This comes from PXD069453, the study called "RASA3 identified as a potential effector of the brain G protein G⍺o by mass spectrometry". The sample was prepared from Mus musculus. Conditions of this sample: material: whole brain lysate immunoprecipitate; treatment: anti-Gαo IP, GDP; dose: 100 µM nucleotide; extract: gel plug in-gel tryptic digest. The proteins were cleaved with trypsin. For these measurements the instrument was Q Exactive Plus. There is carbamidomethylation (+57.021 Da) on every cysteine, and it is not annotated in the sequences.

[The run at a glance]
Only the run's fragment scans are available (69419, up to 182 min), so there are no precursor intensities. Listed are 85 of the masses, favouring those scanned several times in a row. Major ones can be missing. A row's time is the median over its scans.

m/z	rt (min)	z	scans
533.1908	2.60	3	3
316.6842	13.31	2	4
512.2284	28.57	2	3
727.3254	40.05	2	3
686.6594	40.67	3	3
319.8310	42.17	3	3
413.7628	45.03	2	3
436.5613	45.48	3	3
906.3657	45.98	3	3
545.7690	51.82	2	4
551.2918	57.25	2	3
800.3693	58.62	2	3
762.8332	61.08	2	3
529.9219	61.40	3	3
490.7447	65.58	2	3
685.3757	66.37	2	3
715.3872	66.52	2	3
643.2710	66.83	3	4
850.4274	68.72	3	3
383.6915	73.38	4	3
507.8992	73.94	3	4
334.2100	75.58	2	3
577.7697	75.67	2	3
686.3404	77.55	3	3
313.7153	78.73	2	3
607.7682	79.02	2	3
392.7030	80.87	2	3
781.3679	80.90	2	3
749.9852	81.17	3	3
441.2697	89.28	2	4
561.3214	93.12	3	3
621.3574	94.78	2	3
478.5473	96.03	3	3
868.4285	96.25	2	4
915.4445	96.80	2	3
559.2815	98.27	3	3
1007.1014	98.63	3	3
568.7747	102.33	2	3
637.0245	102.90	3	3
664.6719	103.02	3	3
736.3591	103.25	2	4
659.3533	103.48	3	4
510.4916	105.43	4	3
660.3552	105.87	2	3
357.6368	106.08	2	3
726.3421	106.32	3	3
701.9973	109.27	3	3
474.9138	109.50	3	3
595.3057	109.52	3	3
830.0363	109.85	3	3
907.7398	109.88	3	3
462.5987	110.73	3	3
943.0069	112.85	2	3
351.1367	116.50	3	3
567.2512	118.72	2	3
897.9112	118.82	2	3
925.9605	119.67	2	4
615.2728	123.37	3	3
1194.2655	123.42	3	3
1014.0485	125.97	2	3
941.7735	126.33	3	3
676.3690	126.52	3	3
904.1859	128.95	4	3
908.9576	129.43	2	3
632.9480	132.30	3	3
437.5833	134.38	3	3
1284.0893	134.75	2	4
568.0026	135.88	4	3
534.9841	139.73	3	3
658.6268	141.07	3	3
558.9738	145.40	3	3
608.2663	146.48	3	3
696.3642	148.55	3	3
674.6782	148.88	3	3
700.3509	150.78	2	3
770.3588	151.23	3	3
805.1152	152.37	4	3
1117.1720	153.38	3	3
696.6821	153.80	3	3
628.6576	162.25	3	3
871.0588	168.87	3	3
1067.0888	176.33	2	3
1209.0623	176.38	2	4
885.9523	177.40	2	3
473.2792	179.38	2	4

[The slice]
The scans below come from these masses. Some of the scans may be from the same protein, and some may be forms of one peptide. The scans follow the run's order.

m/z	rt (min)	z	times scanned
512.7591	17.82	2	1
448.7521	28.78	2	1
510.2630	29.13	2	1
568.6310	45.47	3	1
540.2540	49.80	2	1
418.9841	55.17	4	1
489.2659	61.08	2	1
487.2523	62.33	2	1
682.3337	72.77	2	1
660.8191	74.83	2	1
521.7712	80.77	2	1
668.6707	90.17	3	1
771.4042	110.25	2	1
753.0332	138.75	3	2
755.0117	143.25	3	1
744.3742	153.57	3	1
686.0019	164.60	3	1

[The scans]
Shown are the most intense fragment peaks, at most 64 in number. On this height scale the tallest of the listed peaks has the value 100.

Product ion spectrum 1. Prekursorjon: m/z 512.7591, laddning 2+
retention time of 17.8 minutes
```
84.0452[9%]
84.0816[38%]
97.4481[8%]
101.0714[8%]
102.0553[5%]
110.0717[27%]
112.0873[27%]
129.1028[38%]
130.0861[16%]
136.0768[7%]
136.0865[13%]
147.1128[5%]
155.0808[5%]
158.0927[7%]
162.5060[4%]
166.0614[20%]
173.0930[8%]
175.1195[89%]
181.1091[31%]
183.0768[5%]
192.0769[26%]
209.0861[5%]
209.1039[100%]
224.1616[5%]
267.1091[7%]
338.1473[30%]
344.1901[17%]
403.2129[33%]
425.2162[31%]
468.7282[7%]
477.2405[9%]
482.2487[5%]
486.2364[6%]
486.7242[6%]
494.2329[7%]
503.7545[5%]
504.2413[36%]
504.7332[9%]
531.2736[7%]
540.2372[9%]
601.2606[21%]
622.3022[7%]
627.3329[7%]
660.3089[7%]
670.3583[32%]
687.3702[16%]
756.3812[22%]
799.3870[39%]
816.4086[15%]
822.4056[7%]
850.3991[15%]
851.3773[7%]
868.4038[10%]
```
Peak annotations: 175.1195 (y1) | 403.2129 (y3) | 687.3702 (y6) | 344.1901 (y6(2+)) | 816.4086 (y7) | 477.2405 (y8(2+)) | 209.1039 (b2) | 338.1473 (b3) | 622.3022 (b6) | 850.3991 (b8) | 158.0927 (y1-NH3) | 799.3870 (y7-NH3) | 468.7282 (y8-NH3(2+)) | 181.1091 (a2) | 822.4056 (a8) | 503.7545 (precursor-H2O(2+)) | 504.2413 (precursor-NH3(2+)) | 267.1091 (HE internal) | 84.0452 (imm E-H2O) | 102.0553 (imm E) | 110.0717 (imm H) | 112.0873 (imm R-NH3)
Peptide call: AHEGARPMR
How sure: very high, 99%
Protein: Coronin-1C (Coro1c, Q9WUM4) (or a close relative)

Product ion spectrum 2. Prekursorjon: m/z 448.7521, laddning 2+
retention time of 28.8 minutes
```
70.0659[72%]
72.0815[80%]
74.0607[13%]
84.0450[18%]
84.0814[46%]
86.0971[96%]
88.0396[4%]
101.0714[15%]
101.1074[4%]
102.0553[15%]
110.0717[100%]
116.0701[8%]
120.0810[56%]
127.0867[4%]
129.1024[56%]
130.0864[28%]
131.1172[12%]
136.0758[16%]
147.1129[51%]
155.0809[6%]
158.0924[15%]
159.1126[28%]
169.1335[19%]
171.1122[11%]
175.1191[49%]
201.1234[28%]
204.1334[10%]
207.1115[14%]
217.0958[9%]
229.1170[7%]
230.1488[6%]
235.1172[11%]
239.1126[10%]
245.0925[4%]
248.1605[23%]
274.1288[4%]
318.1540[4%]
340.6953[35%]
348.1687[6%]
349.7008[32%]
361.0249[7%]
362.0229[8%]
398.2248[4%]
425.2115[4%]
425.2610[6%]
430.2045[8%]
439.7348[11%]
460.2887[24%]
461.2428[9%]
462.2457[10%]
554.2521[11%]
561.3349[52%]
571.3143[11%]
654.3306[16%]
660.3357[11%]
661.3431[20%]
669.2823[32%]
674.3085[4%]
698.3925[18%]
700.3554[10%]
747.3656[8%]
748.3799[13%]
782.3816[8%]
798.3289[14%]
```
Peak annotations: 175.1191 (y1) | 460.2887 (y4) | 561.3349 (y5) | 698.3925 (y6) | 349.7008 (y6(2+)) | 398.2248 (y7(2+)) | 158.0924 (y1-NH3) | 340.6953 (y6-H2O(2+)) | 318.1540 (b3-H2O) | 74.0607 (a1) | 171.1122 (a2) | 70.0659 (imm P) | 86.0971 (imm L/I) | 110.0717 (imm H)
Peptide call: TPHTATLR
How sure: high, 85%
Protein: Glycine--tRNA ligase (Gars1, Q9CZD3)

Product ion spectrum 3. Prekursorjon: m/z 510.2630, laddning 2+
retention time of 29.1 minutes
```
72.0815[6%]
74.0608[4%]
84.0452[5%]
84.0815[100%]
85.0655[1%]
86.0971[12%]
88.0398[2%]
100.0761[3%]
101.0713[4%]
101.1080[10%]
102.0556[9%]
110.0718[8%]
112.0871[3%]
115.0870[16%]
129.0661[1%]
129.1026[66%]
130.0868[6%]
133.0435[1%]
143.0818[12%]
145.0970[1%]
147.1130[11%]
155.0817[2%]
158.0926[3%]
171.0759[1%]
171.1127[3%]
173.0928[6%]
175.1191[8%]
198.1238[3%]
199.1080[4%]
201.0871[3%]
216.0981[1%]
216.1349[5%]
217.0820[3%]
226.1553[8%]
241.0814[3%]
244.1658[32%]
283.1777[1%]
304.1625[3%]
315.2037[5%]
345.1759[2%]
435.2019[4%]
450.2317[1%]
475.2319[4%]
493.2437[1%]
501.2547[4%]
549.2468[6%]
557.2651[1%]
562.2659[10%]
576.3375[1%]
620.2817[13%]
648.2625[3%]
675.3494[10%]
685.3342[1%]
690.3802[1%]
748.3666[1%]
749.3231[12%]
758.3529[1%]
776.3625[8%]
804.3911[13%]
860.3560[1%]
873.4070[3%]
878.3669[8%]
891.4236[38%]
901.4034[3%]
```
Peak annotations: 147.1130 (y1) | 244.1658 (y2) | 315.2037 (y3) | 475.2319 (y4) | 562.2659 (y5) | 675.3494 (y6) | 804.3911 (y7) | 891.4236 (y8) | 216.1349 (b2) | 345.1759 (b3) | 776.3625 (b7) | 873.4070 (b8) | 129.1026 (y1-H2O) | 130.0868 (y1-NH3) | 226.1553 (y2-H2O) | 198.1238 (b2-H2O) | 199.1080 (b2-NH3) | 758.3529 (b7-H2O) | 101.1080 (a1) | 748.3666 (a7) | 501.2547 (precursor-H2O(2+)) | 84.0452 (imm E-H2O) | 84.0815 (imm K-NH3) | 86.0971 (imm L/I) | 102.0556 (imm E) | 133.0435 (imm C(cam))
Peptide call: KSELSCAPK
How sure: very high, 99%
Protein: Coronin-1C (Coro1c, Q9WUM4)

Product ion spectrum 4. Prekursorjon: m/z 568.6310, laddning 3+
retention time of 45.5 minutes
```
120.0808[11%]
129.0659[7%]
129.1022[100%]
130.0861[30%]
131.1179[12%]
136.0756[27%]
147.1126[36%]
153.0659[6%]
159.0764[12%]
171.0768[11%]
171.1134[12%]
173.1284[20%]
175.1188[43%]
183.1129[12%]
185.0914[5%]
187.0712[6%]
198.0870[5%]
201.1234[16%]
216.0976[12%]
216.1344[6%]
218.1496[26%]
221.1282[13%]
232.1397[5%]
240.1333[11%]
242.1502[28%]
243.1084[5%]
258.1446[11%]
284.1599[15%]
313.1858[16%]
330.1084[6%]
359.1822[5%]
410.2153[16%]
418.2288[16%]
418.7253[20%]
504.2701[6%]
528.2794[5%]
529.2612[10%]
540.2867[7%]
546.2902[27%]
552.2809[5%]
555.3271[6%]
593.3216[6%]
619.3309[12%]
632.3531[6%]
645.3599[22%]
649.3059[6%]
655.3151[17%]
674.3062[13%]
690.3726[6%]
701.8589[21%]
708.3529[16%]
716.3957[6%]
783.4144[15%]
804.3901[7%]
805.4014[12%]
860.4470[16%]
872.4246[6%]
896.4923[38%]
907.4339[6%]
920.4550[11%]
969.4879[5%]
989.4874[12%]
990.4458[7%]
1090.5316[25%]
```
Peak annotations: 147.1126 (y1) | 218.1496 (y2) | 418.2288 (y4) | 546.2902 (y5) | 645.3599 (y6) | 716.3957 (y7) | 860.4470 (y9) | 989.4874 (y10) | 1090.5316 (y11) | 701.8589 (y14(2+)) | 201.1234 (b2) | 129.1022 (y1-H2O) | 130.0861 (y1-NH3) | 528.2794 (y5-H2O) | 529.2612 (y5-NH3) | 183.1129 (b2-H2O) | 284.1599 (b3-H2O) | 173.1284 (a2) | 198.0870 (GSA-H2O internal) | 216.0976 (GSA internal) | 240.1333 (SAV-H2O internal) | 258.1446 (SAV internal) | 313.1858 (PSK internal)
Peptide call: LSTPSKTEGSAVQAEAK
How sure: very high, 99%
Protein: Arf-GAP with GTPase, ANK repeat and PH domain-containing protein 2 (Agap2, Q3UHD9)

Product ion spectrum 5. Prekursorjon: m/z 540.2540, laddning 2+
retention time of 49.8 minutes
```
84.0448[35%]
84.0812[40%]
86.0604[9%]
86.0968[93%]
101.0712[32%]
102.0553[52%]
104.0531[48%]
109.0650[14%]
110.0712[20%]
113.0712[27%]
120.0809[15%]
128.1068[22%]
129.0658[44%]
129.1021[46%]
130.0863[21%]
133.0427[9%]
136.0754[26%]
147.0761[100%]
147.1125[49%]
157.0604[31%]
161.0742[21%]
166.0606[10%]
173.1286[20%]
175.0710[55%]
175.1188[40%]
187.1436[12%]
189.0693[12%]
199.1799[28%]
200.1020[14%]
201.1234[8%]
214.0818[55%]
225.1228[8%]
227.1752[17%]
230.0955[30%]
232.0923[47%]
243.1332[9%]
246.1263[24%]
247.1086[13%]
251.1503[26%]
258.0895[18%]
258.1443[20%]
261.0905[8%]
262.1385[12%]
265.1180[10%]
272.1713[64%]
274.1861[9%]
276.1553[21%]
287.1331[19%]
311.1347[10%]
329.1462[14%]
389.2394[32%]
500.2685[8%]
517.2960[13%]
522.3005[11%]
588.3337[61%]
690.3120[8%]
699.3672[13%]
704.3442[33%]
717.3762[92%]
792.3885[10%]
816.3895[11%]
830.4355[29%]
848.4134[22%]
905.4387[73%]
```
Peak annotations: 147.1125 (y1) | 276.1553 (y2) | 389.2394 (y3) | 517.2960 (y4) | 588.3337 (y5) | 717.3762 (y6) | 848.4134 (y7) | 905.4387 (y8) | 175.0710 (b2) | 232.0923 (b3) | 129.1021 (y1-H2O) | 130.0863 (y1-NH3) | 258.1443 (y2-H2O) | 500.2685 (y4-NH3) | 699.3672 (y6-H2O) | 157.0604 (b2-H2O) | 214.0818 (b3-H2O) | 147.0761 (a2) | 161.0742 (GM-CO internal) | 189.0693 (GM internal) | 200.1020 (AQ internal) | 225.1228 (LE-H2O internal) | 243.1332 (LE internal) | 261.0905 (ME internal) | 311.1347 (EAQ-H2O internal) | 329.1462 (EAQ internal) | 84.0448 (imm E-H2O) | 84.0812 (imm K-NH3) | 86.0968 (imm L/I) | 101.0712 (imm Q) | 102.0553 (imm E) | 104.0531 (imm M)
Peptide call: SSGMEAQLEK
How sure: very high, 99%
Protein: Cortactin-binding protein 2 (Cttnbp2, B9EJA2)

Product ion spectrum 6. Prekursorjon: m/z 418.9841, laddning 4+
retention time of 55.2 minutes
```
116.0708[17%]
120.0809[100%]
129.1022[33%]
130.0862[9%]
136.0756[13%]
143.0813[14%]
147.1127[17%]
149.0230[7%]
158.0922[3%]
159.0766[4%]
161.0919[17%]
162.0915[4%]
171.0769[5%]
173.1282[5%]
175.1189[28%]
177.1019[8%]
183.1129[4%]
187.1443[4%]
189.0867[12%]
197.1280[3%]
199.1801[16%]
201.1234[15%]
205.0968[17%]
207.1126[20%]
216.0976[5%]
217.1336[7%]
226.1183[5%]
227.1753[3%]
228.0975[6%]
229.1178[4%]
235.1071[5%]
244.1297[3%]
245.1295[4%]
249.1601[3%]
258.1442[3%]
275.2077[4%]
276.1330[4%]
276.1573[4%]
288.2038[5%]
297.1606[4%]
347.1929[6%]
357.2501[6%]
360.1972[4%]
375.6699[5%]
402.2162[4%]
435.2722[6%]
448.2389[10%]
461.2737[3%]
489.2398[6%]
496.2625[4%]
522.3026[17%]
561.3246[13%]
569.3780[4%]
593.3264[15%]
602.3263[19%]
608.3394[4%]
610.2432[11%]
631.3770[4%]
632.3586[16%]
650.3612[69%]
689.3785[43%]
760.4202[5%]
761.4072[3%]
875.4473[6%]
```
Peak annotations: 147.1127 (y1) | 275.2077 (y2) | 631.3770 (y5) | 760.4202 (y6) | 875.4473 (y7) | 227.1753 (b2) | 129.1022 (y1-H2O) | 130.0862 (y1-NH3) | 199.1801 (a2)
Peptide call: IIDKSQLDEENLKK
How sure: high, 90%
Protein: Serine/threonine-protein kinase SIK3 (Sik3, Q6P4S6)

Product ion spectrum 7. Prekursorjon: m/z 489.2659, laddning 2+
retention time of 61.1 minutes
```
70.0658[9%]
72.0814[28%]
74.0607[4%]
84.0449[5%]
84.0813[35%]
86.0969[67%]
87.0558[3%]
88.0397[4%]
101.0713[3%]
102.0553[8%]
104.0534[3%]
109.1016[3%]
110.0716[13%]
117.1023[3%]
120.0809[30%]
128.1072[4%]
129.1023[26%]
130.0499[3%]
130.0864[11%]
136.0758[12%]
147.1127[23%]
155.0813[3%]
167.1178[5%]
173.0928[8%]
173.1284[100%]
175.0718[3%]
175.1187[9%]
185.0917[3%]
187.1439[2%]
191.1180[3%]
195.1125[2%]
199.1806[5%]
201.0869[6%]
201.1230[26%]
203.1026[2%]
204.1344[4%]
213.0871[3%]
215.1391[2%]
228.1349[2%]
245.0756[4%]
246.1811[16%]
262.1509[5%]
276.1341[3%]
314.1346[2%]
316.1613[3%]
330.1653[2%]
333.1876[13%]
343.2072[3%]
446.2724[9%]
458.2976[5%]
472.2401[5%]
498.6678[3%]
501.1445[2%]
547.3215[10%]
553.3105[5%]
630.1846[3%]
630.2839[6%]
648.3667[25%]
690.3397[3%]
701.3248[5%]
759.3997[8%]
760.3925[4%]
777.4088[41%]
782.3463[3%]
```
Peak annotations: 175.1187 (y1) | 333.1876 (y3) | 446.2724 (y4) | 547.3215 (y5) | 648.3667 (y6) | 777.4088 (y7) | 201.1230 (b2) | 330.1653 (b3) | 316.1613 (y3-NH3) | 759.3997 (y7-H2O) | 173.1284 (a2) | 185.0917 (TT-H2O internal) | 187.1439 (TL-CO internal) | 203.1026 (TT internal) | 215.1391 (TL internal) | 74.0607 (imm T) | 84.0449 (imm E-H2O) | 86.0969 (imm L/I) | 102.0553 (imm E)
Peptide call: SIETTLGTR
How sure: very high, 99%
Protein: AarF domain-containing protein kinase 1 (Adck1, Q9D0L4)

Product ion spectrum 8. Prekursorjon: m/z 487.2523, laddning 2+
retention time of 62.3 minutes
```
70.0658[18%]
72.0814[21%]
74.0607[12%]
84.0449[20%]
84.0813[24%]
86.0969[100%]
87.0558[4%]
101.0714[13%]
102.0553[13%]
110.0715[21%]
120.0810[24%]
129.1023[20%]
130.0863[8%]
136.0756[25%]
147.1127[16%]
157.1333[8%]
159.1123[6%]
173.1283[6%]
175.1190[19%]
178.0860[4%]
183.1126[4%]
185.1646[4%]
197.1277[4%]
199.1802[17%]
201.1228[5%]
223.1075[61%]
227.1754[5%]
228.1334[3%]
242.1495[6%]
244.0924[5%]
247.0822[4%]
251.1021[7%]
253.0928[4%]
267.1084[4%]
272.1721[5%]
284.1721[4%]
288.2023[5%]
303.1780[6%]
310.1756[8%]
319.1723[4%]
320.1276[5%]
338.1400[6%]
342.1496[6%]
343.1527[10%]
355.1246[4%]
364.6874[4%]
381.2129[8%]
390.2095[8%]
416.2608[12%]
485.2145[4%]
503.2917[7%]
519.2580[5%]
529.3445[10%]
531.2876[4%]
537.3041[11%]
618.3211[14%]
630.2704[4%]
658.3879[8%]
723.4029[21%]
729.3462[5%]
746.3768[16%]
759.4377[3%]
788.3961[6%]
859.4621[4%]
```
Peak annotations: 147.1127 (y1) | 310.1756 (y2) | 381.2129 (y3) | 537.3041 (y5) | 723.4029 (y7) | 251.1021 (b2) | 129.1023 (y1-H2O) | 130.0863 (y1-NH3) | 320.1276 (b3-H2O) | 223.1075 (a2) | 228.1334 (GVA internal) | 72.0814 (imm V) | 84.0813 (imm K-NH3) | 136.0756 (imm Y)
Peptide call: SYSVGVAYK
How sure: very high, 99%
Protein: FSD1-like protein (Fsd1l, Q8BYN5)

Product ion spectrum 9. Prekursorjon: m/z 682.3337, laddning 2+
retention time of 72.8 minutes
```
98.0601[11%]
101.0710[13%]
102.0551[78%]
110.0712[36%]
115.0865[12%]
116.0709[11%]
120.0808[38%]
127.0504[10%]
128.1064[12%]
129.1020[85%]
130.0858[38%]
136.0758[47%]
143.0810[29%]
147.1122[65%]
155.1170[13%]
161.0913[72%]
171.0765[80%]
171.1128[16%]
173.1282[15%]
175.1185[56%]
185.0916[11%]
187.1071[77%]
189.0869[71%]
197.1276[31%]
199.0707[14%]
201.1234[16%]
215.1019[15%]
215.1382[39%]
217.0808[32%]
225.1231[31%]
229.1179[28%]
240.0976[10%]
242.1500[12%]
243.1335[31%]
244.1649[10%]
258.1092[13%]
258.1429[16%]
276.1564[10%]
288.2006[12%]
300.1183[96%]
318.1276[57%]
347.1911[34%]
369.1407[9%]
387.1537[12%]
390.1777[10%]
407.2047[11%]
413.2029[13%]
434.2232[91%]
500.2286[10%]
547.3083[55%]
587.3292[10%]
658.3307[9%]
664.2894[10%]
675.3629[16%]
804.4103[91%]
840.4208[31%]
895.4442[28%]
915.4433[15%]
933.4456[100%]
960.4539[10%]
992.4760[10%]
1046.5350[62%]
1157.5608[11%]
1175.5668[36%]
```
Peak annotations: 147.1122 (y1) | 276.1564 (y2) | 347.1911 (y3) | 434.2232 (y4) | 547.3083 (y5) | 675.3629 (y6) | 804.4103 (y7) | 933.4456 (y8) | 1046.5350 (y9) | 1175.5668 (y10) | 189.0869 (b2) | 318.1276 (b3) | 129.1020 (y1-H2O) | 130.0858 (y1-NH3) | 258.1429 (y2-H2O) | 658.3307 (y6-NH3) | 915.4433 (y8-H2O) | 1157.5608 (y10-H2O) | 171.0765 (b2-H2O) | 300.1183 (b3-H2O) | 413.2029 (b4-H2O) | 161.0913 (a2) | 173.1282 (LS-CO internal) | 199.0707 (SE-H2O internal) | 201.1234 (LS internal) | 215.1382 (EL-CO internal) | 217.0808 (SE internal) | 225.1231 (EL-H2O internal) | 240.0976 (EQ-H2O internal) | 242.1500 (QL internal) | 243.1335 (EL internal) | 258.1092 (EQ internal) | 101.0710 (imm Q) | 102.0551 (imm E)
Peptide call: TSELEEQLSAEK
How sure: very high, 99%
Protein: Cortactin-binding protein 2 (Cttnbp2, B9EJA2)

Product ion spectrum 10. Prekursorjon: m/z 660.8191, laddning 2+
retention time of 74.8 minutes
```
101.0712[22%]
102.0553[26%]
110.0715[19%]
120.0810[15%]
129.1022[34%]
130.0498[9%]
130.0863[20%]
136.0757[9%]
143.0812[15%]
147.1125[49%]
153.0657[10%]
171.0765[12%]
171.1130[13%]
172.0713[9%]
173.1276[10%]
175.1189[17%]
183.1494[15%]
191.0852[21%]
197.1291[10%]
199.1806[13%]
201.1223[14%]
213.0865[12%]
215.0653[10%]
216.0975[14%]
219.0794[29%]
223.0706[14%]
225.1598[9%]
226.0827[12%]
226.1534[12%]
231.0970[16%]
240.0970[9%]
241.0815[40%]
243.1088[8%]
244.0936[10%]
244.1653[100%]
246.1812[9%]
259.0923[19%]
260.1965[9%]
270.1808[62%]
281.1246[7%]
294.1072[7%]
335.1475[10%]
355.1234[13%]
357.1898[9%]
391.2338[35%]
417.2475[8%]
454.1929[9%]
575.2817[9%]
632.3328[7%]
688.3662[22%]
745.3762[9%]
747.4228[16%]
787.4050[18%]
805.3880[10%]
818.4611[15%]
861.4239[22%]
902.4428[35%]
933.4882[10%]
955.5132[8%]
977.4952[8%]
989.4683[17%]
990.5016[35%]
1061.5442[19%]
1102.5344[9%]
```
Peak annotations: 147.1125 (y1) | 260.1965 (y2) | 805.3880 (y8) | 902.4428 (y9) | 989.4683 (y10) | 219.0794 (b2) | 129.1022 (y1-H2O) | 130.0863 (y1-NH3) | 191.0852 (a2)
Peptide call: SMLSPSGSCGPIK
How sure: very high, 99%
Protein: General transcription factor II-I (Gtf2i, Q9ESZ8)

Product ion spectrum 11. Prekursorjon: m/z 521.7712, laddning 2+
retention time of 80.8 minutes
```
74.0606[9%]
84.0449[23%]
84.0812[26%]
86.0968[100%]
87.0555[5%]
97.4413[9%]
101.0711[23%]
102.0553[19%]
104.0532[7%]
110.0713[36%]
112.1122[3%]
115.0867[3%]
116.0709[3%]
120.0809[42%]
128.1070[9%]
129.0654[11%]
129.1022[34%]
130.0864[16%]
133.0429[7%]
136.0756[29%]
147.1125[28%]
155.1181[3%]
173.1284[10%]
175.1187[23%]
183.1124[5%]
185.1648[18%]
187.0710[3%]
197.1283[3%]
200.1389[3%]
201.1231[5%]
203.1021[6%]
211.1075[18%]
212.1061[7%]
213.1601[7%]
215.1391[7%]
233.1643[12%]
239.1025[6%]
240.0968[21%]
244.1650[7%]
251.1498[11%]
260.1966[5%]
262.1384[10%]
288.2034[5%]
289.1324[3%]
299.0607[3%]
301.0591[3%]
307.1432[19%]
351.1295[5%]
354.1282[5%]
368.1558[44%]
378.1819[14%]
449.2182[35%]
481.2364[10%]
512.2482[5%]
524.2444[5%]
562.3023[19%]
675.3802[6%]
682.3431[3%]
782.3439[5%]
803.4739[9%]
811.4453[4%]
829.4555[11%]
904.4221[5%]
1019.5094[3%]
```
Peak annotations: 147.1125 (y1) | 307.1432 (y2) | 378.1819 (y3) | 449.2182 (y4) | 562.3023 (y5) | 675.3802 (y6) | 240.0968 (b2) | 368.1558 (b3) | 481.2364 (b4) | 129.1022 (y1-H2O) | 130.0864 (y1-NH3) | 289.1324 (y2-H2O) | 351.1295 (b3-NH3) | 84.0449 (a1) | 212.1061 (a2) | 84.0812 (imm K-NH3) | 86.0968 (imm L/I) | 101.0711 (imm Q) | 133.0429 (imm C(cam))
Peptide call: (pyro)-QQQLLAACK
How sure: very high, 99%
Protein: Arf-GAP with GTPase, ANK repeat and PH domain-containing protein 2 (Agap2, Q3UHD9)

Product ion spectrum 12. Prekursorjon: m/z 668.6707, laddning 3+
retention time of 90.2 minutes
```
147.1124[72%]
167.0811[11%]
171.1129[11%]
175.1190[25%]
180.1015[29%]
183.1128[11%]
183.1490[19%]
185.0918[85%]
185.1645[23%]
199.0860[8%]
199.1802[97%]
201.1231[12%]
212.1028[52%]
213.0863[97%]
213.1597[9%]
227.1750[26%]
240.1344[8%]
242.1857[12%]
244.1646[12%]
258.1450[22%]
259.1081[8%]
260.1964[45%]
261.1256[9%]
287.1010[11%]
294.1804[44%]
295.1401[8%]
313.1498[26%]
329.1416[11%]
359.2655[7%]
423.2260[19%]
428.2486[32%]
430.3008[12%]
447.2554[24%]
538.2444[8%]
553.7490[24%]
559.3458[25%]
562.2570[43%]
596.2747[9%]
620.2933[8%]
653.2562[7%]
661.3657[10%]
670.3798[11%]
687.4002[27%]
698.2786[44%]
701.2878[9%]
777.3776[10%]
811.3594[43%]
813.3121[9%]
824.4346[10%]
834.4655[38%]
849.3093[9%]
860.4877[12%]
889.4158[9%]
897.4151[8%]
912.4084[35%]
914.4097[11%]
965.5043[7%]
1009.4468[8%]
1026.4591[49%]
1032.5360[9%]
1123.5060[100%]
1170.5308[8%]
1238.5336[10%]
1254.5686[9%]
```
Peak annotations: 147.1124 (y1) | 260.1964 (y2) | 359.2655 (y3) | 430.3008 (y4) | 559.3458 (y5) | 687.4002 (y6) | 834.4655 (y7) | 965.5043 (y8) | 1254.5686 (y10) | 889.4158 (y14(2+)) | 227.1750 (b2) | 1170.5308 (b9) | 242.1857 (y2-H2O) | 670.3798 (y6-NH3) | 199.1802 (a2)
Peptide call: IIKEHEECMFQEAVIK
How sure: very high, 99%
Protein: Protein EFR3 homolog B (Efr3b, Q6ZQ18)

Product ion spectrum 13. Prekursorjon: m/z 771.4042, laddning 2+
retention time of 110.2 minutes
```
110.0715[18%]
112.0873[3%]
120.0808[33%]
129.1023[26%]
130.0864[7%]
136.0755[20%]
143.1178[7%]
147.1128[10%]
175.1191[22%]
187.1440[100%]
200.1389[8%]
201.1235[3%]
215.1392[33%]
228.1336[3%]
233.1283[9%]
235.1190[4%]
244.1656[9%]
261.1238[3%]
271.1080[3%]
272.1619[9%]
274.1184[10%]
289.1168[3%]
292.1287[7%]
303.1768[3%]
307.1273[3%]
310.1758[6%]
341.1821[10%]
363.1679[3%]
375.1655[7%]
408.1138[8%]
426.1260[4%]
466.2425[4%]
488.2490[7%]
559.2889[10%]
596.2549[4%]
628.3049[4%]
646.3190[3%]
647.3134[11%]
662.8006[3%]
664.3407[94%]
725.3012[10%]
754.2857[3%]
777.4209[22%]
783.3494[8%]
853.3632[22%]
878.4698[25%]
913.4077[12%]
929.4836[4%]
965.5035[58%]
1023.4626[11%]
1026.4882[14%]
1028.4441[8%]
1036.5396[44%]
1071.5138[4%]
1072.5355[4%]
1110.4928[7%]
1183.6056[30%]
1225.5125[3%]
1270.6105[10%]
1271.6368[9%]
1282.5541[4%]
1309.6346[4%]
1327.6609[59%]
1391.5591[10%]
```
Peak annotations: 175.1191 (y1) | 303.1768 (y2) | 466.2425 (y3) | 777.4209 (y6) | 965.5035 (y8) | 1036.5396 (y9) | 1183.6056 (y10) | 1327.6609 (y12) | 215.1392 (b2) | 272.1619 (b3) | 664.3407 (b7) | 878.4698 (b9) | 647.3134 (y5-NH3) | 1309.6346 (y12-H2O) | 341.1821 (b4-H2O) | 488.2490 (b5-H2O) | 559.2889 (b6-H2O) | 646.3190 (b7-H2O) | 187.1440 (a2) | 244.1656 (a3) | 292.1287 (YQ internal) | 363.1679 (GSFA internal) | 112.0873 (imm R-NH3) | 120.0808 (imm F) | 136.0755 (imm Y)
Peptide call: TIGSFASTLPTYQR
How sure: very high, 99%
Protein: Protein EFR3 homolog B (Efr3b, Q6ZQ18)

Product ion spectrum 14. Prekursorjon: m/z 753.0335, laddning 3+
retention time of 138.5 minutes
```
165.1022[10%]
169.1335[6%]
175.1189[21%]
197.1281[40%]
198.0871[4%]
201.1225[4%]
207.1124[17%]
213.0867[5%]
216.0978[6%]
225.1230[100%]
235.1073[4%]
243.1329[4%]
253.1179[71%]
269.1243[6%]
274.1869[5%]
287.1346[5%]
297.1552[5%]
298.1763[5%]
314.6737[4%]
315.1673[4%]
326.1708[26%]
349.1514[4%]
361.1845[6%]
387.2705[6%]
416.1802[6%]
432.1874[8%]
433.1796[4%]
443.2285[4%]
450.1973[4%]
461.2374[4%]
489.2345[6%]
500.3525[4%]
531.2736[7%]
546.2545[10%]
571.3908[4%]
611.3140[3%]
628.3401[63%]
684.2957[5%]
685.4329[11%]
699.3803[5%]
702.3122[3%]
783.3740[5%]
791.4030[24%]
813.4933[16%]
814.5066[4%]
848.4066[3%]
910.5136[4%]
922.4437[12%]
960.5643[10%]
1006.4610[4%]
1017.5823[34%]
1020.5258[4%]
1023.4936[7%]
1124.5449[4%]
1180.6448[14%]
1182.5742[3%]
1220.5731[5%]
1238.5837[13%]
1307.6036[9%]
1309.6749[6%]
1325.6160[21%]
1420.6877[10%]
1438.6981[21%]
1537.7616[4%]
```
Peak annotations: no assignments
Peptide call: unknown

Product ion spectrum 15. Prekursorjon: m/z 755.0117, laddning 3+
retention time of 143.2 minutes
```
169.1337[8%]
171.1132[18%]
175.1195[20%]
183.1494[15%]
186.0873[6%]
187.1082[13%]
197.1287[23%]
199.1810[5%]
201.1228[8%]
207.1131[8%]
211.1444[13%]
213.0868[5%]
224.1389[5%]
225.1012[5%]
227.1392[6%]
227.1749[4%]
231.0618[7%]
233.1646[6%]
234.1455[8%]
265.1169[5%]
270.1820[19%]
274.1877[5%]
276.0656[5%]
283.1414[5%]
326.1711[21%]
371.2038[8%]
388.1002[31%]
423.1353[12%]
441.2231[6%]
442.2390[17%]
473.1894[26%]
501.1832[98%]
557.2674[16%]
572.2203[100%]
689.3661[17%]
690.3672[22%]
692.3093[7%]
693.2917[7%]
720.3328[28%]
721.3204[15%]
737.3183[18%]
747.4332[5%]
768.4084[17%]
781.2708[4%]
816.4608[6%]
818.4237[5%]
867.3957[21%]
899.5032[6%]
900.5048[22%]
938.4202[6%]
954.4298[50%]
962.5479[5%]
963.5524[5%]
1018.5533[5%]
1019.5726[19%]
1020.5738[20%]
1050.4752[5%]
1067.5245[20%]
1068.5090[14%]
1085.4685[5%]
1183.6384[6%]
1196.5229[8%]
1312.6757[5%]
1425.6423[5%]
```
Peak annotations: 234.1455 (y2) | 371.2038 (y3) | 442.2390 (y4) | 557.2674 (y5) | 720.3328 (y6) | 867.3957 (y7) | 954.4298 (y8) | 1067.5245 (y9) | 171.1132 (b2) | 270.1820 (b3) | 692.3093 (b6) | 1196.5229 (b11) | 1050.4752 (y9-NH3) | 423.1353 (FCD internal)
Peptide call: IGVFCDFDGGQLSFYDAHSK
How sure: very high, 99%
Protein: FSD1-like protein (Fsd1l, Q8BYN5)

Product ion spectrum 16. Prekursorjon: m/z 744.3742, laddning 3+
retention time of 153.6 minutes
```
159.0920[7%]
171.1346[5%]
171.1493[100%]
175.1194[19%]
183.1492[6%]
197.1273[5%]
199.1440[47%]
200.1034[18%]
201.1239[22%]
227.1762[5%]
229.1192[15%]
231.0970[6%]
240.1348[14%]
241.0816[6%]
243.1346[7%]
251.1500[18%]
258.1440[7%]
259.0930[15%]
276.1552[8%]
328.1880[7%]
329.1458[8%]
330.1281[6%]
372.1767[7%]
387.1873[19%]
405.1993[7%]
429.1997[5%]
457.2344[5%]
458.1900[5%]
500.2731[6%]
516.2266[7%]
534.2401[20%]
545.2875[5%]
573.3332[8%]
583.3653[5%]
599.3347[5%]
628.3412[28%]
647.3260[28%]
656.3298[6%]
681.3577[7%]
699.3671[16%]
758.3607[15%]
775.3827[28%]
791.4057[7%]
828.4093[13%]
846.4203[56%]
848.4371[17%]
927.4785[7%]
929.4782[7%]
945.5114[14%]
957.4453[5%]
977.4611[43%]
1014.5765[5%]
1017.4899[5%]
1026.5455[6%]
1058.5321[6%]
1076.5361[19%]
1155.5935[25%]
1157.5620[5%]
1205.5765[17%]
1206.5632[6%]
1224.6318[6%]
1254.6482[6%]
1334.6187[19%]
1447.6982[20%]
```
Peak annotations: 276.1552 (y2) | 405.1993 (y3) | 534.2401 (y4) | 647.3260 (y5) | 775.3827 (y6) | 846.4203 (y7) | 977.4611 (y8) | 1076.5361 (y9) | 1205.5765 (y10) | 1334.6187 (y11) | 1447.6982 (y12) | 199.1440 (b2) | 328.1880 (b3) | 457.2344 (b4) | 656.3298 (b6) | 1026.5455 (b9) | 1155.5935 (b10) | 1254.6482 (b11) | 258.1440 (y2-H2O) | 387.1873 (y3-H2O) | 516.2266 (y4-H2O) | 758.3607 (y6-NH3) | 828.4093 (y7-H2O) | 1058.5321 (y9-H2O) | 171.1493 (a2) | 200.1034 (AQ internal) | 201.1239 (VE-CO internal) | 229.1192 (VE internal) | 231.0970 (EE-CO internal) | 241.0816 (EE-H2O internal) | 243.1346 (LE internal) | 259.0930 (EE internal) | 329.1458 (EAQ internal) | 330.1281 (EEA internal) | 372.1767 (LEE internal) | 429.1997 (VEEA internal) | 458.1900 (EEAQ internal) | 500.2731 (KLEE internal)
Peptide call: VVEEAQKLEEVMAQLEEEK
How sure: very high, 99%
Protein: Cortactin-binding protein 2 (Cttnbp2, B9EJA2)

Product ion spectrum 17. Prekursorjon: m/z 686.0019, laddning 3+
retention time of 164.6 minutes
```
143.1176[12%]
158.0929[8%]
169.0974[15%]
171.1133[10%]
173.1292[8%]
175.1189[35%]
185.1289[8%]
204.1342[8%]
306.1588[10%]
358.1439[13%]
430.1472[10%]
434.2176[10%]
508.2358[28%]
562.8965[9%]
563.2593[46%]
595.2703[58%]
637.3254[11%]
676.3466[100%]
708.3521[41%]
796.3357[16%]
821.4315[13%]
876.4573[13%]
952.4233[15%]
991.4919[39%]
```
Peak annotations: 175.1189 (y1) | 306.1588 (y2) | 434.2176 (y3) | 563.2593 (y4) | 676.3466 (y5) | 876.4573 (y7) | 991.4919 (y8) | 169.0974 (b2) | 796.3357 (b7) | 952.4233 (b9) | 158.0929 (y1-NH3) | 143.1176 (GI-CO internal) | 171.1133 (GI internal) | 358.1439 (PME internal)
Peptide call: APMEFGYVGIDSILEQMR
How sure: very high, 99%
Protein: Septin-9 (Septin9, Q80UG5)

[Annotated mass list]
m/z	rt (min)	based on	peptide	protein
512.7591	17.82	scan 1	AHEGARPMR	Coro1c (or a close relative)
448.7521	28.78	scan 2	TPHTATLR	Gars1
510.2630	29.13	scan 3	KSELSCAPK	Coro1c
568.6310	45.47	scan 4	LSTPSKTEGSAVQAEAK	Agap2
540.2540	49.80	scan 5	SSGMEAQLEK	Cttnbp2
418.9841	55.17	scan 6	IIDKSQLDEENLKK	Sik3
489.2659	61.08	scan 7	SIETTLGTR	Adck1
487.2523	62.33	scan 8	SYSVGVAYK	Fsd1l
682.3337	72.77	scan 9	TSELEEQLSAEK	Cttnbp2
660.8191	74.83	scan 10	SMLSPSGSCGPIK	Gtf2i
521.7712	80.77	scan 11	(pyro)-QQQLLAACK	Agap2
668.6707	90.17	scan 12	IIKEHEECMFQEAVIK	Efr3b
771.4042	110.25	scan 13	TIGSFASTLPTYQR	Efr3b
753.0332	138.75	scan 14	unknown	-
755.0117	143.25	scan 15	IGVFCDFDGGQLSFYDAHSK	Fsd1l
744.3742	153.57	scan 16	VVEEAQKLEEVMAQLEEEK	Cttnbp2
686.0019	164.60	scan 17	APMEFGYVGIDSILEQMR	Septin9

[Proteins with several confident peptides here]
- Scans 1 and 3: 2 peptides of Coronin-1C (Coro1c, Q9WUM4). These scans cover residues 215-223 and 419-427 of its 474 residues. 1 of the peptides could also come from a close relative.
- Scans 4 and 11: 2 peptides of Arf-GAP with GTPase, ANK repeat and PH domain-containing protein 2 (Agap2, Q3UHD9). These scans cover residues 566-574 and 832-848 of its 1186 residues.
- Scans 5, 9 and 16: 3 peptides of Cortactin-binding protein 2 (Cttnbp2, B9EJA2). These scans cover residues 184-202, 205-216 and 219-228 of its 1648 residues.
- Scans 8 and 15: 2 peptides of FSD1-like protein (Fsd1l, Q8BYN5). These scans cover residues 375-383 and 429-448 of its 507 residues.
- Scans 12 and 13: 2 peptides of Protein EFR3 homolog B (Efr3b, Q6ZQ18). These scans cover residues 365-394 of its 817 residues.